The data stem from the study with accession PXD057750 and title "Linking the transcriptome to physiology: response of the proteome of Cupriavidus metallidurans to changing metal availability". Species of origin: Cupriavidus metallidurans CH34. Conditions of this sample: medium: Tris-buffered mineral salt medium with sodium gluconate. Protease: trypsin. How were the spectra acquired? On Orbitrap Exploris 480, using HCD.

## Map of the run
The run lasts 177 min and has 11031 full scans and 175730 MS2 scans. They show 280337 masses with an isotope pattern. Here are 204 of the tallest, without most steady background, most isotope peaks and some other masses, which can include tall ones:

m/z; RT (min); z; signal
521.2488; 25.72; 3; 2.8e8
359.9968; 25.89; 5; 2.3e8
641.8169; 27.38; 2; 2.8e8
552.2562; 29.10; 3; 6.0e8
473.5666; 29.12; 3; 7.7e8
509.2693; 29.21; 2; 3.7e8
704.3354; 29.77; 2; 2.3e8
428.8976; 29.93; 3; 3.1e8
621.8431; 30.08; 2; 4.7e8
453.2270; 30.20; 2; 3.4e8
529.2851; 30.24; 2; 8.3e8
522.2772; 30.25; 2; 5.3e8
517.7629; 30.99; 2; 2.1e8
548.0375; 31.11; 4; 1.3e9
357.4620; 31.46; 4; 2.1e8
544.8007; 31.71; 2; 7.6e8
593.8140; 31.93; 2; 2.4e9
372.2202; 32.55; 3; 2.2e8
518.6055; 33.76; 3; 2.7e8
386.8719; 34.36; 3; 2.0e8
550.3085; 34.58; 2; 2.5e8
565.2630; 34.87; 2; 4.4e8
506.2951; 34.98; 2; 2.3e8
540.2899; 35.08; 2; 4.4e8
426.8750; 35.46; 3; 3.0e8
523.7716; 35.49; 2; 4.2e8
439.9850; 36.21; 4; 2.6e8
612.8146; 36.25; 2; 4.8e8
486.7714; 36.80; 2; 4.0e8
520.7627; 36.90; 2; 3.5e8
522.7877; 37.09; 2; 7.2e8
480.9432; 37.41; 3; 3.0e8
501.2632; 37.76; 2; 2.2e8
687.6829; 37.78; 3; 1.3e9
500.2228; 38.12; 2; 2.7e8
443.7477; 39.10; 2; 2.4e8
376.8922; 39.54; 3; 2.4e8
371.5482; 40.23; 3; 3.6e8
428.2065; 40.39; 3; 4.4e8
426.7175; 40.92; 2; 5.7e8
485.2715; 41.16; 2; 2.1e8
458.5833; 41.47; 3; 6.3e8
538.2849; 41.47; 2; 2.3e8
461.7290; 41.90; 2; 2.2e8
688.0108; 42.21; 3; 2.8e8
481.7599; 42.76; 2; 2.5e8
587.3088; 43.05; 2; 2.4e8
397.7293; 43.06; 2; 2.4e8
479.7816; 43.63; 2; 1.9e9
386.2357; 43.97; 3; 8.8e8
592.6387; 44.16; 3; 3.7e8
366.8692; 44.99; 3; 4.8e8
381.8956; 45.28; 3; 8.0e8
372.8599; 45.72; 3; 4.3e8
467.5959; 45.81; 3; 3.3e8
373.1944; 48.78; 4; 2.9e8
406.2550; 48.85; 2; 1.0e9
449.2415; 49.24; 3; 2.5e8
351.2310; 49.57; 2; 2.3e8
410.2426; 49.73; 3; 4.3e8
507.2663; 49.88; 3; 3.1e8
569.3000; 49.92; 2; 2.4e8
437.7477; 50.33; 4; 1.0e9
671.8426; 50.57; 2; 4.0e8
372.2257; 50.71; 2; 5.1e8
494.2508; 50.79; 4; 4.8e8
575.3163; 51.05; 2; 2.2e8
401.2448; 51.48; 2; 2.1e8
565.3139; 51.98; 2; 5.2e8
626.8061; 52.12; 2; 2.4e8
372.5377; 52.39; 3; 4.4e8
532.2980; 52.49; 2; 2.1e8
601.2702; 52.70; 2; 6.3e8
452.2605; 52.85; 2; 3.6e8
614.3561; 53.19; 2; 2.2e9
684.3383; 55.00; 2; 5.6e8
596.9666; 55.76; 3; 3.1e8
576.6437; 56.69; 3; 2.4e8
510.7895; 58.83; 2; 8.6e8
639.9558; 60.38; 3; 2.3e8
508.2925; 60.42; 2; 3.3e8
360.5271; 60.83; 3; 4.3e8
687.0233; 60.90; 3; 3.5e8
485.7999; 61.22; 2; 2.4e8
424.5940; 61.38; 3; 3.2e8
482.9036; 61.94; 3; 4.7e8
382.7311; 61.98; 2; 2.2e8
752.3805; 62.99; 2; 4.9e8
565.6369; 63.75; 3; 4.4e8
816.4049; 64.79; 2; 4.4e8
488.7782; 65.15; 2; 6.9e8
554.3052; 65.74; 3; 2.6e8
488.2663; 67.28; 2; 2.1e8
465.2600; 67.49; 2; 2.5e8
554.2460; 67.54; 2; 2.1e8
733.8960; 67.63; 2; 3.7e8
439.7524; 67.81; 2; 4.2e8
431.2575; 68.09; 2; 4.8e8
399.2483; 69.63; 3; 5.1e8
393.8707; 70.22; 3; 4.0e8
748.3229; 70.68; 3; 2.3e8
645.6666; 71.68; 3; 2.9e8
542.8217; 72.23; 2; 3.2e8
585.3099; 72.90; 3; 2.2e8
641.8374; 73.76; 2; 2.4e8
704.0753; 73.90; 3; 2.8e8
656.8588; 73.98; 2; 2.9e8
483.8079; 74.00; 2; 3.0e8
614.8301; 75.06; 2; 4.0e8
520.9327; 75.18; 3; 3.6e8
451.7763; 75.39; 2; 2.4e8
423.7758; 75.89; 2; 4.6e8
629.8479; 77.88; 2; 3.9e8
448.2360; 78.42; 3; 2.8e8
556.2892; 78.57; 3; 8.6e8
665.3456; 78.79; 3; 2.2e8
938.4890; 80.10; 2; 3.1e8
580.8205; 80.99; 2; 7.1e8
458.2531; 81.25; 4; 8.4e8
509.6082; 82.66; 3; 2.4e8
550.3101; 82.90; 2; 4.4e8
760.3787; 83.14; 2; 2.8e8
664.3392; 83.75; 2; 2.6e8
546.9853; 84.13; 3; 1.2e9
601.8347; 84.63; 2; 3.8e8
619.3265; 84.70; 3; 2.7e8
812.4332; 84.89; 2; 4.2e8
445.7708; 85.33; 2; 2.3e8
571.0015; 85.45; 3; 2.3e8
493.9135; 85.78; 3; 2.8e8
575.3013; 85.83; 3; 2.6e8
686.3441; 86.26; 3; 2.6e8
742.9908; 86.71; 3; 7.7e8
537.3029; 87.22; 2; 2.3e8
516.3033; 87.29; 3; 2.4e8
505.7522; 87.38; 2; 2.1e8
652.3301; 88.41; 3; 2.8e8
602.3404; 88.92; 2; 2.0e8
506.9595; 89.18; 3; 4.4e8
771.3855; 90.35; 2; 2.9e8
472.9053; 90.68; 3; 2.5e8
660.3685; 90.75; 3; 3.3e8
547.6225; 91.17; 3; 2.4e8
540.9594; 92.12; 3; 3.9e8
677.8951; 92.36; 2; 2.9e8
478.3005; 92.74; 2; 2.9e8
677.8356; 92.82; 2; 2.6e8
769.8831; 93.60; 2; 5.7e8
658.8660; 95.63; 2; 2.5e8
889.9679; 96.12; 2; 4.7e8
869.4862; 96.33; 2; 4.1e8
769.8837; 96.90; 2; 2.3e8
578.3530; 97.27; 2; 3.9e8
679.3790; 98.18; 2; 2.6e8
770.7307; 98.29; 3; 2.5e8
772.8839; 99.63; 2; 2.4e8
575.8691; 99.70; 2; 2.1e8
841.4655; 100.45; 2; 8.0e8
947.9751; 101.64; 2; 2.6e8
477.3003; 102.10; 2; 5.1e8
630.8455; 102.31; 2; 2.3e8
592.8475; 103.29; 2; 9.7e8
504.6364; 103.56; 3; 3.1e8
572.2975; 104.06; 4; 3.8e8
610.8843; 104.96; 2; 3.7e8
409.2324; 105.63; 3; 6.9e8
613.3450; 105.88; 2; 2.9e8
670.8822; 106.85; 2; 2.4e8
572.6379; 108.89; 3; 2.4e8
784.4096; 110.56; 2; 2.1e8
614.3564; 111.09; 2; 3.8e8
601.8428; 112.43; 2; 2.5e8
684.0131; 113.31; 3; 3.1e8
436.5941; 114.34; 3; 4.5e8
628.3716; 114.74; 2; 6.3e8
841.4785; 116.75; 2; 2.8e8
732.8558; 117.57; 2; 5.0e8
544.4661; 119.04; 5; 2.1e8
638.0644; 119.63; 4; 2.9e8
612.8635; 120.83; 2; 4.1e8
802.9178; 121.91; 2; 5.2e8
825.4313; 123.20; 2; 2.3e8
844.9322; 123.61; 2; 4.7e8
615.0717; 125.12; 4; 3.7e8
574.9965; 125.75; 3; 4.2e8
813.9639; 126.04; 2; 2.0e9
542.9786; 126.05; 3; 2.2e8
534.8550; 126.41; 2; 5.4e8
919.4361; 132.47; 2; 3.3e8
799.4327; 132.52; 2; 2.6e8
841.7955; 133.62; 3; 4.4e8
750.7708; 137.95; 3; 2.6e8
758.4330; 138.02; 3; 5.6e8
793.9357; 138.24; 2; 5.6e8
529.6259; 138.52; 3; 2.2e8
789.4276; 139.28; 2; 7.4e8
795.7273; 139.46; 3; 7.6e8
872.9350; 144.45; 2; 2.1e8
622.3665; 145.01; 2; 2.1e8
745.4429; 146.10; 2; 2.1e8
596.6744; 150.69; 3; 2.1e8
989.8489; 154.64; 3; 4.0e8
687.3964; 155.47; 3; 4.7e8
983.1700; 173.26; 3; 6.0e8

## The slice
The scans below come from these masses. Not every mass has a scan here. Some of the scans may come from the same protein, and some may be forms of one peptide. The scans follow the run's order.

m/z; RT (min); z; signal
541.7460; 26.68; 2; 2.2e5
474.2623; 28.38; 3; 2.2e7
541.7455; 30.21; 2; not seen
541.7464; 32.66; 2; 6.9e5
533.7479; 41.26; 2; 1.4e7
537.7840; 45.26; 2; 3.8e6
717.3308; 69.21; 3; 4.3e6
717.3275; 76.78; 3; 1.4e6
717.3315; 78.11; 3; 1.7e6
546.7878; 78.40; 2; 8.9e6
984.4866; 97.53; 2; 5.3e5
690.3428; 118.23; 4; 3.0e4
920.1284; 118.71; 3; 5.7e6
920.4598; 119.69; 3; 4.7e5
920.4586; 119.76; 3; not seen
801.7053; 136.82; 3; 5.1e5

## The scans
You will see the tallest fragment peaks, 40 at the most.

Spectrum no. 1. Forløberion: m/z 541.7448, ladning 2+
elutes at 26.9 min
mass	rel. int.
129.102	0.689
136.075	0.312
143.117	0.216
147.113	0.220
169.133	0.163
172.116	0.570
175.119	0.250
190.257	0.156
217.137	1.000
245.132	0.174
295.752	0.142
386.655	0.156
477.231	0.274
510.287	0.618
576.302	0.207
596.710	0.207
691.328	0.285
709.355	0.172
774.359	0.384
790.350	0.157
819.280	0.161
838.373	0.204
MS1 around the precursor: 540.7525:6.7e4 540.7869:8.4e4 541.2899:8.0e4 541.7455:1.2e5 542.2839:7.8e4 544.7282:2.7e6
Candidate sequences:
1. MIM[+15.9949]DVSQDK (99%)
Protein: Carboxypeptidase G2 (CPDG2) (Rmet_0024, Q1LSG6)
Ions assigned: 129.102: y1-H2O, 147.113: y1, 217.137: a2, 245.132: b2, 477.231: y4, 576.302: y5, 691.328: y6, 774.359: y7-CH4SO, 838.373: y7

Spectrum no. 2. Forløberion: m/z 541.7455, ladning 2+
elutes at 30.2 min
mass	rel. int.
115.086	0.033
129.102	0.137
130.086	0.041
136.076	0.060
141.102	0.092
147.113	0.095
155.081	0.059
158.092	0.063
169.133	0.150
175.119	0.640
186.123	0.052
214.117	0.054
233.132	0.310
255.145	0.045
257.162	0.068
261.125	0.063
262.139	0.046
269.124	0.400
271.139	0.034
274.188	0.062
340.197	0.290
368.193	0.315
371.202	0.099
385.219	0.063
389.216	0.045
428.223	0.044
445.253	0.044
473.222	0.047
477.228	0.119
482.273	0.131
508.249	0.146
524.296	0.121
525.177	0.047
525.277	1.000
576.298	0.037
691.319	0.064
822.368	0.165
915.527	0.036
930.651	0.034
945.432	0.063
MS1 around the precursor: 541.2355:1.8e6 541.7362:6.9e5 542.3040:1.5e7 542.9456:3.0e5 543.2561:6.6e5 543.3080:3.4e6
The same precursor as scan 1, but 3 min later. A modification may sit on another residue here, which would move the fragments between the two sites. Recurring here: that scan's y1, y4, y5 and y6.
Candidate sequences:
1. M[+15.9949]IMDVSQDK (99%)
Protein: Carboxypeptidase G2 (CPDG2) (Rmet_0024, Q1LSG6)
Ions assigned: 129.102: y1-H2O, 130.086: y1-NH3, 147.113: y1, 233.132: a2, 261.125: b2, 262.139: y2, 477.228: y4, 576.298: y5, 691.319: y6, 822.368: y7

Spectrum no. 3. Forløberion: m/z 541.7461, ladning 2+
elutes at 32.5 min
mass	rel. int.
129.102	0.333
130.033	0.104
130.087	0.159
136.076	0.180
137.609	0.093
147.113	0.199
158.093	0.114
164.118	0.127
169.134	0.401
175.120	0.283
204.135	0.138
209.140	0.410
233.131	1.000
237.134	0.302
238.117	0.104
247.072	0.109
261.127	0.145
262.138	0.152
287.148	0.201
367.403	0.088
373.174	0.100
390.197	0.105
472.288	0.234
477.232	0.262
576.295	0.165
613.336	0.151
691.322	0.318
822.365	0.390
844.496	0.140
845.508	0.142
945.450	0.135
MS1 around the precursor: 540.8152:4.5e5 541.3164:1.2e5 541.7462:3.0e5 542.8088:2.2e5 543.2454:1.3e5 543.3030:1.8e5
Same precursor as scan 2, but 2 min later. The peaks in common include that scan's b2, y1, y2, y4, y5, y6 and y7.
Candidate sequences:
1. M[+15.9949]IMDVSQDK (99%)
Protein: Carboxypeptidase G2 (CPDG2) (Rmet_0024, Q1LSG6)
Ions assigned: 129.102: y1-H2O, 130.087: y1-NH3, 147.113: y1, 233.131: a2, 247.072: MD internal, 261.127: b2, 262.138: y2, 373.174: y3-NH3, 390.197: y3, 477.232: y4, 576.295: y5, 691.322: y6, 822.365: y7

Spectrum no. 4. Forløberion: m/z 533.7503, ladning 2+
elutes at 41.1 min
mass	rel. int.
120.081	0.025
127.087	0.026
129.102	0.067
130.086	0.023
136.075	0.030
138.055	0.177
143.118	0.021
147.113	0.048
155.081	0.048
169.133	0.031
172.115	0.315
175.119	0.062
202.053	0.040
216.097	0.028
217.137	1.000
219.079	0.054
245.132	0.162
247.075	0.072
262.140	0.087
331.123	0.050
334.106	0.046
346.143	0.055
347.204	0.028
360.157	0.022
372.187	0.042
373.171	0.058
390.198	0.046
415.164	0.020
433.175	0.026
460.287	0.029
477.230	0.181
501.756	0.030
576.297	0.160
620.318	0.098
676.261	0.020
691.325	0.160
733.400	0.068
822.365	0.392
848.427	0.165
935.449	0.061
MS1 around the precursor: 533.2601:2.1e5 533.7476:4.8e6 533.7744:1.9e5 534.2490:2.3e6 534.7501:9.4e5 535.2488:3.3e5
Relative to scan 1, the neutral mass is about 15.99 Da lighter. Shared peaks include that scan's b2, y1, y4, y5 and y6. Shifted by that mass: that scan's y7 to 822.365.
Candidate sequences:
1. MIMDVSQDK (99%)
Protein: Carboxypeptidase G2 (CPDG2) (Rmet_0024, Q1LSG6)
Ions assigned: 129.102: y1-H2O, 130.086: y1-NH3, 147.113: y1, 216.097: SQ internal, 217.137: a2, 219.079: MD-CO internal, 245.132: b2, 247.075: MD internal, 262.140: y2, 331.123: SQD internal, 346.143: MDV internal, 360.157: IMD internal, 372.187: y3-H2O, 373.171: y3-NH3, 390.198: y3, 433.175: MDVS internal, 477.230: y4, 576.297: y5, 691.325: y6, 822.365: y7, 935.449: y8

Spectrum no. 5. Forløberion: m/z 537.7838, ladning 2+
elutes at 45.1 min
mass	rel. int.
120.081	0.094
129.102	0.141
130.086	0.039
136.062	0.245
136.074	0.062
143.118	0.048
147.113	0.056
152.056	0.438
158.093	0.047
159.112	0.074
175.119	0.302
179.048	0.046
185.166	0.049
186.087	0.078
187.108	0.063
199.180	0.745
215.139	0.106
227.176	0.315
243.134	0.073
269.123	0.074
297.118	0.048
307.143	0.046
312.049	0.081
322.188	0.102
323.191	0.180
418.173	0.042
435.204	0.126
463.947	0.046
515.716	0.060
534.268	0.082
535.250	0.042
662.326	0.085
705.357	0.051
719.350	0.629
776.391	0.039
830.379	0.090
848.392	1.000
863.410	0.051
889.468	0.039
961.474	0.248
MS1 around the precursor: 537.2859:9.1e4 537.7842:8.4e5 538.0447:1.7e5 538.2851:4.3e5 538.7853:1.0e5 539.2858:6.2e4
Candidate sequences:
1. ILEGGAVMER (99%)
Protein: Oxygen-dependent coproporphyrinogen-III oxidase (hemF, Q1LQA7)
Ions assigned: 158.093: y1-NH3, 175.119: y1, 186.087: GGA internal, 199.180: a2, 215.139: LE-CO internal, 227.176: b2, 243.134: LE internal, 418.173: y3-NH3, 435.204: y3, 534.268: y4, 662.326: y6, 719.350: y7, 830.379: y8-H2O, 848.392: y8, 961.474: y9

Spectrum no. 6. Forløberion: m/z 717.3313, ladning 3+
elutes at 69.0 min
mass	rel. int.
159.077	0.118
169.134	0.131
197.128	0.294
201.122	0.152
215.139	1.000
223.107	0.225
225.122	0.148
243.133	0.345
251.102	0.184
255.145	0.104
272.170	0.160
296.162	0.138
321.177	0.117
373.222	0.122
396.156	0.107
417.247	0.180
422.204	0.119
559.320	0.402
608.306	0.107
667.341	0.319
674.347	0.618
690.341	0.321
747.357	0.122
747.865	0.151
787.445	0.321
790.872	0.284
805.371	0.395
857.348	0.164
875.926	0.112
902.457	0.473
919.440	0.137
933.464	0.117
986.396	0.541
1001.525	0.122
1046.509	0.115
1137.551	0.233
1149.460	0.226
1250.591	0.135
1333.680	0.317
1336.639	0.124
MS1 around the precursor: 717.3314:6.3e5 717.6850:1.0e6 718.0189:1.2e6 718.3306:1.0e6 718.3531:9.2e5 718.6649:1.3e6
Candidate sequences:
1. GFGAHSNDAEYVDLN[+0.9840]SVTPR (90%)
Protein: Carboxypeptidase G2 (CPDG2) (Rmet_0024, Q1LSG6)
Ions assigned: 255.145: y2-NH3, 272.170: y2, 373.222: y3, 559.320: y5, 674.347: y6, 857.348: b9, 902.457: y8, 986.396: b10, 1001.525: y9, 1149.460: b11

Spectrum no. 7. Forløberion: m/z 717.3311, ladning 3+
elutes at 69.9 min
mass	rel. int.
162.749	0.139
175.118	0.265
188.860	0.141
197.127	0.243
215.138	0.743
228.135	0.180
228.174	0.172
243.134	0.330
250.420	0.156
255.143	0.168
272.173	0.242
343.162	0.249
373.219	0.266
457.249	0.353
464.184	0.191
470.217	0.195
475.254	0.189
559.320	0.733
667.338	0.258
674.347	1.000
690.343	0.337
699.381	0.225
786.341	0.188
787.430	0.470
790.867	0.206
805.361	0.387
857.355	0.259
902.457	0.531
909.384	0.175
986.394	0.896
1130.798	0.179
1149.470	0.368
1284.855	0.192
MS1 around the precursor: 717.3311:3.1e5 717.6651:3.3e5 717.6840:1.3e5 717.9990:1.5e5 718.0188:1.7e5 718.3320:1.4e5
Same precursor as scan 6. The peaks in common include scan 6's b9, b10, b11, y2, y3, y5, y6 and y8.
Candidate sequences:
1. GFGAHSNDAEYVDLN[+0.9840]SVTPR (99%)
Protein: Carboxypeptidase G2 (CPDG2) (Rmet_0024, Q1LSG6)
Ions assigned: 175.118: y1, 228.135: y4-NH3²⁺, 255.143: y2-NH3, 272.173: y2, 373.219: y3, 470.217: b5, 559.320: y5, 674.347: y6, 787.430: y7, 857.355: b9, 902.457: y8, 986.394: b10, 1149.470: b11

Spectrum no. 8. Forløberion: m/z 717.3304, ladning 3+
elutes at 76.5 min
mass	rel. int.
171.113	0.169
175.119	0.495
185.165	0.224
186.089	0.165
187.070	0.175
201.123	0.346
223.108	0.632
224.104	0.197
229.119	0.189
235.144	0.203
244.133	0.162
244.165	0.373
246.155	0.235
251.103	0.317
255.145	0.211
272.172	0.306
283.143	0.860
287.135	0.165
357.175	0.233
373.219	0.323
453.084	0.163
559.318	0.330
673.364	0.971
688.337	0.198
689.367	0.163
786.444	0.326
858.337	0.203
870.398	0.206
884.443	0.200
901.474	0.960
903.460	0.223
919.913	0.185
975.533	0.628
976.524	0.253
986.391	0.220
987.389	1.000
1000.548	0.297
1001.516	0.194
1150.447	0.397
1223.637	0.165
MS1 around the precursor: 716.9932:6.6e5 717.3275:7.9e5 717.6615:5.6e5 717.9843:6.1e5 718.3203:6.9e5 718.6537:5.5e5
The same precursor as scan 7, but 7 min later. A modification may sit on another residue here, which would move the fragments between the two sites. Shared peaks include scan 7's y1, y2, y3 and y5.
Candidate sequences:
1. GFGAHSN[+0.9840]DAEYVDLNSVTPR (85%)
2. something else (15%)
Protein: Carboxypeptidase G2 (CPDG2) (Rmet_0024, Q1LSG6)
Ions assigned: 175.119: y1, 187.070: DA internal, 201.123: VT internal, 229.119: DL internal, 255.145: y2-NH3, 272.172: y2, 373.219: y3, 559.318: y5, 673.364: y6, 786.444: y7, 858.337: b9, 884.443: y8-NH3, 901.474: y8, 987.389: b10, 1000.548: y9, 1150.447: b11

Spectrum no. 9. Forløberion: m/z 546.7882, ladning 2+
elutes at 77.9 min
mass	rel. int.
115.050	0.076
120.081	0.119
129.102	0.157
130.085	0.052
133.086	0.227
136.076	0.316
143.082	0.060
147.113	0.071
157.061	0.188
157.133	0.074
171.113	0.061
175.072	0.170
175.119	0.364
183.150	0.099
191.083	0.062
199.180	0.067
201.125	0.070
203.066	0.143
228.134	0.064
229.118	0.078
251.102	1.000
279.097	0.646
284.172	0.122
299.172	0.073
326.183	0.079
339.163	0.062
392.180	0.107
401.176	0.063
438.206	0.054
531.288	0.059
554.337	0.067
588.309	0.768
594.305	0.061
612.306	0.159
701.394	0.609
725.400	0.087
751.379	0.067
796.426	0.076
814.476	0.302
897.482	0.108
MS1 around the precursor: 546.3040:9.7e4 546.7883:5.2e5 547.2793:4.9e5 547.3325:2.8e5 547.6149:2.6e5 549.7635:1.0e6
Candidate sequences:
1. DYLLGLQDR (99%)
Protein: Oxygen-dependent coproporphyrinogen-III oxidase (hemF, Q1LQA7)
Ions assigned: 136.076: immonium Y, 171.113: LG internal, 175.119: y1, 251.102: a2, 279.097: b2, 299.172: GLQ internal, 392.180: b3, 401.176: y3-NH3, 531.288: y4, 588.309: y5, 701.394: y6, 814.476: y7

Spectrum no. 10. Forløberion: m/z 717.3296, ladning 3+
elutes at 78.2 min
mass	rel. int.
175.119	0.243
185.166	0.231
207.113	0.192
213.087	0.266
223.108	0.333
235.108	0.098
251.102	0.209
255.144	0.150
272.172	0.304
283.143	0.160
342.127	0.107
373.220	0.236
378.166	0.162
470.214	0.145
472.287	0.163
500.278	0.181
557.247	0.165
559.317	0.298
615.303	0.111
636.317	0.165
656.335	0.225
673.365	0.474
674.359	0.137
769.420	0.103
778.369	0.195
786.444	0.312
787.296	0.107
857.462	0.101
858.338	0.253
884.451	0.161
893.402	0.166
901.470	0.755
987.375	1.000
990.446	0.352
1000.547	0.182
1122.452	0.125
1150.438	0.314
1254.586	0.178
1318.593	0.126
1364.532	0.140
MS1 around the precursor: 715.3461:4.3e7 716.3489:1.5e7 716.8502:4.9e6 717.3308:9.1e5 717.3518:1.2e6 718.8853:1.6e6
The same precursor as scan 8, but 2 min later. Recurring here: that scan's y1, y2, y3, y5, y6, y7, y8 and y9.
Candidate sequences:
1. GFGAHSN[+0.9840]DAEYVDLNSVTPR (95%)
Protein: Carboxypeptidase G2 (CPDG2) (Rmet_0024, Q1LSG6)
Ions assigned: 175.119: y1, 255.144: y2-NH3, 272.172: y2, 373.220: y3, 378.166: YVD internal, 470.214: b5, 472.287: y4, 557.247: b6, 559.317: y5, 656.335: y6-NH3, 673.365: y6, 769.420: y7-NH3, 786.444: y7, 787.296: b8, 858.338: b9, 884.451: y8-NH3, 901.470: y8, 987.375: b10, 1000.547: y9, 1122.452: a11, 1150.438: b11, 1364.532: b13

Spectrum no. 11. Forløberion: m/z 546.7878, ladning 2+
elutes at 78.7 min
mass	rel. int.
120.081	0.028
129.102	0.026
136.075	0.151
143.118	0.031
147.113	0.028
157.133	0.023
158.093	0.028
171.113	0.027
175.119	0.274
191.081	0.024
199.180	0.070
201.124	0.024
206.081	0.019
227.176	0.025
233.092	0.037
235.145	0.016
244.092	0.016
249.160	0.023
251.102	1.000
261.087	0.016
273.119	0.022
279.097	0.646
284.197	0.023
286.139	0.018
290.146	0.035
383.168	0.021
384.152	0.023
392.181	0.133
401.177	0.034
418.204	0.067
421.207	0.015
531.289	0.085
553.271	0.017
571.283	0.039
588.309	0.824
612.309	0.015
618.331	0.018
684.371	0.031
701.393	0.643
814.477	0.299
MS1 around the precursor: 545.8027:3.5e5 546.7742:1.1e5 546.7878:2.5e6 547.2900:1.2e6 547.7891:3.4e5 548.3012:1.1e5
The same precursor as scan 9. Recurring here: that scan's b2, b3, y1, y4, y5, y6 and y7.
Candidate sequences:
1. DYLLGLQDR (99%)
Protein: Oxygen-dependent coproporphyrinogen-III oxidase (hemF, Q1LQA7)
Ions assigned: 136.075: immonium Y, 143.118: LG-CO internal, 158.093: y1-NH3, 171.113: LG internal, 175.119: y1, 199.180: LL-CO internal, 227.176: LL internal, 244.092: QD internal, 251.102: a2, 261.087: b2-H2O, 273.119: y2-NH3, 279.097: b2, 284.197: LLG internal, 290.146: y2, 392.181: b3, 401.177: y3-NH3, 418.204: y3, 531.289: y4, 571.283: y5-NH3, 588.309: y5, 684.371: y6-NH3, 701.393: y6, 814.477: y7

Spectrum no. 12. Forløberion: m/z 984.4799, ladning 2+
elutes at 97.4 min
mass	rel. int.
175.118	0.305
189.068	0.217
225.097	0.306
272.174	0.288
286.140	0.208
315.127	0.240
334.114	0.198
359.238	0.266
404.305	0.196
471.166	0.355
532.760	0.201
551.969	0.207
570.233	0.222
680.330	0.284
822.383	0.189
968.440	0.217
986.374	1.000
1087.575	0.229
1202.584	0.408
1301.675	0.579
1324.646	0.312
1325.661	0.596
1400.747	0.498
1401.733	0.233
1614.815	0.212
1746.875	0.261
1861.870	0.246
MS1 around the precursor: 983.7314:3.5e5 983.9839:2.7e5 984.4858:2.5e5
Candidate sequences: none found

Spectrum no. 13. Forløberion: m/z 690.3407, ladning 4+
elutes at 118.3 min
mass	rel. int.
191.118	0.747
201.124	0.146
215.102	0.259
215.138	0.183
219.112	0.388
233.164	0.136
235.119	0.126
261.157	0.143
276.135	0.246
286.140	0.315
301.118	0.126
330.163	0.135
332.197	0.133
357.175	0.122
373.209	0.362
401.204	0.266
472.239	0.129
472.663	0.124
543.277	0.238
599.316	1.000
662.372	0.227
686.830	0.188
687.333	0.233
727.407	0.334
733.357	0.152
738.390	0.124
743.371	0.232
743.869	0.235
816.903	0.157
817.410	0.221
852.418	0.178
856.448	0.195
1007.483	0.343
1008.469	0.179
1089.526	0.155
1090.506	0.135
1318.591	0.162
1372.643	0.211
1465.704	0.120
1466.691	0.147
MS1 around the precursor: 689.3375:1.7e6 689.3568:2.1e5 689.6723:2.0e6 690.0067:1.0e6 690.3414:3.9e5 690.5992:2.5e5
Candidate sequences:
1. ITDAIAAVDGQAFLTDNWEKPPTER (90%)
Protein: Oxygen-dependent coproporphyrinogen-III oxidase (hemF, Q1LQA7)
Ions assigned: 215.138: b2, 286.140: AVD internal, 330.163: b3, 332.197: AFL internal, 357.175: AAVD internal, 373.209: a4, 401.204: b4, 599.316: y5, 686.830: y11²⁺, 687.333: y11²⁺ isotope, 727.407: y6, 743.371: y12²⁺, 743.869: y12²⁺ isotope, 816.903: y13²⁺, 817.410: y13²⁺ isotope, 852.418: y14²⁺, 856.448: y7, 1372.643: y11

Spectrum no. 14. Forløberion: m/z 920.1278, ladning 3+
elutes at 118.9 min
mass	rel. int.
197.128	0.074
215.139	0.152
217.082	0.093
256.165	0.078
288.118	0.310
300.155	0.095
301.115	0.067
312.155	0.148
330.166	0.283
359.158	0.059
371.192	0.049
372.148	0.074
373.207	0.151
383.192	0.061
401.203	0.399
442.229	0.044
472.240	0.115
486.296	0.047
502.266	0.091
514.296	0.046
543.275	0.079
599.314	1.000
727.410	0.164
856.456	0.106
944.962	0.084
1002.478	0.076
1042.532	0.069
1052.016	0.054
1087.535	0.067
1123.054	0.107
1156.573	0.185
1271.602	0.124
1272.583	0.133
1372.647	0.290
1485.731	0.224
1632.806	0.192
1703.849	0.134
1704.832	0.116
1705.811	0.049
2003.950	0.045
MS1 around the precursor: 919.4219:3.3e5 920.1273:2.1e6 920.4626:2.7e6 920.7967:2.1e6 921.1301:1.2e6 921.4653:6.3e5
The same neutral mass as scan 13, in a different charge state. The peaks in common include scan 13's b2, b3, b4, y5, y6, y7 and y11.
Candidate sequences:
1. ITDAIAAVDGQAFLTDNWEKPPTER (99%)
Protein: Oxygen-dependent coproporphyrinogen-III oxidase (hemF, Q1LQA7)
Ions assigned: 197.128: b2-H2O, 215.139: b2, 217.082: TD internal, 256.165: AIA internal, 288.118: TDA internal, 300.155: DAI internal, 301.115: DGQ internal, 312.155: b3-H2O, 330.166: b3, 371.192: DAIA internal, 373.207: a4, 383.192: b4-H2O, 401.203: b4, 502.266: y4, 599.314: y5, 727.410: y6, 856.456: y7, 944.962: y16²⁺, 1002.478: y17²⁺, 1042.532: y8, 1052.016: y18²⁺, 1087.535: y19²⁺, 1123.054: y20²⁺, 1156.573: y9, 1271.602: y10, 1372.647: y11, 1485.731: y12, 1632.806: y13, 1703.849: y14, 2003.950: y17

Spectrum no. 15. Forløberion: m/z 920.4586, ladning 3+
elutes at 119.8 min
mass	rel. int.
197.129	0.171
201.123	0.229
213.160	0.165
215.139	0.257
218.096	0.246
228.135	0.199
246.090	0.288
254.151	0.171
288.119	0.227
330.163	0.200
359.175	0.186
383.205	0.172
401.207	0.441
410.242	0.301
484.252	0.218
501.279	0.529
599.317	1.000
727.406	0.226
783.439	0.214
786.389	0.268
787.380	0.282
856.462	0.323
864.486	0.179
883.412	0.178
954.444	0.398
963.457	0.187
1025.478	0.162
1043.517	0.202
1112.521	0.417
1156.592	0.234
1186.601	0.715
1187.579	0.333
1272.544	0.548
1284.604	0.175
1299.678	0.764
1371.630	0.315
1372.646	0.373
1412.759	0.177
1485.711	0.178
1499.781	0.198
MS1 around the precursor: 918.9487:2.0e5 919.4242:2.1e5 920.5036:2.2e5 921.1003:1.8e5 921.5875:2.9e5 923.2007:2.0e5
Candidate sequences:
1. ITDAIAAVDGQAFLTDNWEKPPTER selected as M+1 (75%)
2. ITDAIAAVDGQ[+0.9840]AFLTDNWEKPPTER (10%)
Protein: Oxygen-dependent coproporphyrinogen-III oxidase (hemF, Q1LQA7)
Ions assigned under the best match: 197.129: b2-H2O, 215.139: b2, 288.119: TDA internal, 330.163: b3, 401.207: b4, 484.252: y4-H2O, 599.317: y5, 727.406: y6, 856.462: y7, 1043.517: y18-NH3²⁺, 1156.592: y9, 1372.646: y11, 1485.711: y12

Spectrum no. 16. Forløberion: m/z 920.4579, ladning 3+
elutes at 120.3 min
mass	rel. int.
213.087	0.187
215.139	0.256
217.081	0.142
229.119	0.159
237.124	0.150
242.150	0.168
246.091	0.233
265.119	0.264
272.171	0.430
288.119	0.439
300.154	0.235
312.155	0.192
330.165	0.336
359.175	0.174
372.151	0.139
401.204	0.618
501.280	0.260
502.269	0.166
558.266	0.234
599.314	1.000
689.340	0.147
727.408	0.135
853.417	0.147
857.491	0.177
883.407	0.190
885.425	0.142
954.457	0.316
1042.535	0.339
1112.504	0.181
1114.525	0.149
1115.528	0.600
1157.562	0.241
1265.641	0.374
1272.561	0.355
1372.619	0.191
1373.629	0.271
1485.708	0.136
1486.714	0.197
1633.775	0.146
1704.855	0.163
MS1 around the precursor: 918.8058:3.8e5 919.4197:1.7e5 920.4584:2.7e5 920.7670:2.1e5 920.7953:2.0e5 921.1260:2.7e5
Relative to scan 14, the neutral mass is about 0.99 Da heavier. Recurring here: scan 14's b2, b3, b4, y4, y5, y6 and y8. Shifted by that mass: that scan's y9 to 1157.562, y11 to 1373.629, y12 to 1486.714, y13 to 1633.775, y14 to 1704.855.
Candidate sequences:
1. ITDAIAAVDGQAFLTDN[+0.9840]WEKPPTER (98%)
Protein: Oxygen-dependent coproporphyrinogen-III oxidase (hemF, Q1LQA7)
Ions assigned: 215.139: b2, 217.081: TD internal, 242.150: AAV internal, 288.119: TDA internal, 300.154: DAI internal, 312.155: b3-H2O, 330.165: b3, 372.151: DGQA internal, 401.204: b4, 502.269: y4, 599.314: y5, 727.408: y6, 1042.535: y8, 1114.525: y20-H2O²⁺, 1157.562: y9, 1272.561: y10, 1373.629: y11, 1486.714: y12, 1633.775: y13, 1704.855: y14

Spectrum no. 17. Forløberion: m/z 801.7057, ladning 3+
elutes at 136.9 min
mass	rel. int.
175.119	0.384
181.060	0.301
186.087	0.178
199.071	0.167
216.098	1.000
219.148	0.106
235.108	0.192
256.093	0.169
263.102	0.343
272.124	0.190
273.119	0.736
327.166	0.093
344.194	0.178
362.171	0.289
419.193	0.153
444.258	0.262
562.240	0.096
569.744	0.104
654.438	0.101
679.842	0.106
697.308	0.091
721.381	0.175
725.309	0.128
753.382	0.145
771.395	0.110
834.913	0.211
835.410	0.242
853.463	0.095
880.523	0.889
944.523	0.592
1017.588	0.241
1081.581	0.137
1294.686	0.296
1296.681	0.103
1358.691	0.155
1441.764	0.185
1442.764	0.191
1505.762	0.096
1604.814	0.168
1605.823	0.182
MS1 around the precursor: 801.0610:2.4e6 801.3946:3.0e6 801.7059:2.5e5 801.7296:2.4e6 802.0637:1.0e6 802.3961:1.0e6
Candidate sequences: none found
Part of the spectrum fits: SQGVDFVYFGGYHPEM[+15.9949]GLLLR/3 at m/z 801.06, with 175.119: y1, 216.098: b2, 273.119: b3, 944.523: y8, 1081.581: y9, 1358.691: y12, 1505.762: y13

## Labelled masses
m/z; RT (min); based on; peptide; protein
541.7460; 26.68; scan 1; MIM[+15.9949]DVSQDK; Carboxypeptidase G2 (CPDG2) (Q1LSG6)
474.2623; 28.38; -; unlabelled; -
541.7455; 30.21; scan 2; M[+15.9949]IMDVSQDK; Carboxypeptidase G2 (CPDG2) (Q1LSG6)
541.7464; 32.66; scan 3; M[+15.9949]IMDVSQDK; Carboxypeptidase G2 (CPDG2) (Q1LSG6)
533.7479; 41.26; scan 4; MIMDVSQDK; Carboxypeptidase G2 (CPDG2) (Q1LSG6)
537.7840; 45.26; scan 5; ILEGGAVMER; hemF
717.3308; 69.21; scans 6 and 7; GFGAHSNDAEYVDLN[+0.9840]SVTPR; Carboxypeptidase G2 (CPDG2) (Q1LSG6)
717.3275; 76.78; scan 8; GFGAHSN[+0.9840]DAEYVDLNSVTPR; Carboxypeptidase G2 (CPDG2) (Q1LSG6)
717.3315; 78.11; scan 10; GFGAHSN[+0.9840]DAEYVDLNSVTPR; Carboxypeptidase G2 (CPDG2) (Q1LSG6)
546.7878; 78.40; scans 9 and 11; DYLLGLQDR; hemF
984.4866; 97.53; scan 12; unlabelled; -
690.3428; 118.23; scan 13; ITDAIAAVDGQAFLTDNWEKPPTER; hemF
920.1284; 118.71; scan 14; ITDAIAAVDGQAFLTDNWEKPPTER; hemF
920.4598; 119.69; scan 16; ITDAIAAVDGQAFLTDN[+0.9840]WEKPPTER; hemF
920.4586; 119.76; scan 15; ITDAIAAVDGQAFLTDNWEKPPTER selected as M+1 (uncertain); hemF
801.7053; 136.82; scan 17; unlabelled; -

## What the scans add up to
- Scans 1, 2, 3, 4, 6, 7, 8 and 10: 2 peptides of Carboxypeptidase G2 (CPDG2) (Rmet_0024, Q1LSG6). These scans cover residues 401-420 and 427-435 of its 438 residues.
- Scans 5, 9, 11, 13, 14, 15 and 16: 3 peptides of Oxygen-dependent coproporphyrinogen-III oxidase (hemF, Q1LQA7). These scans cover residues 9-42 and 51-60 of its 303 residues.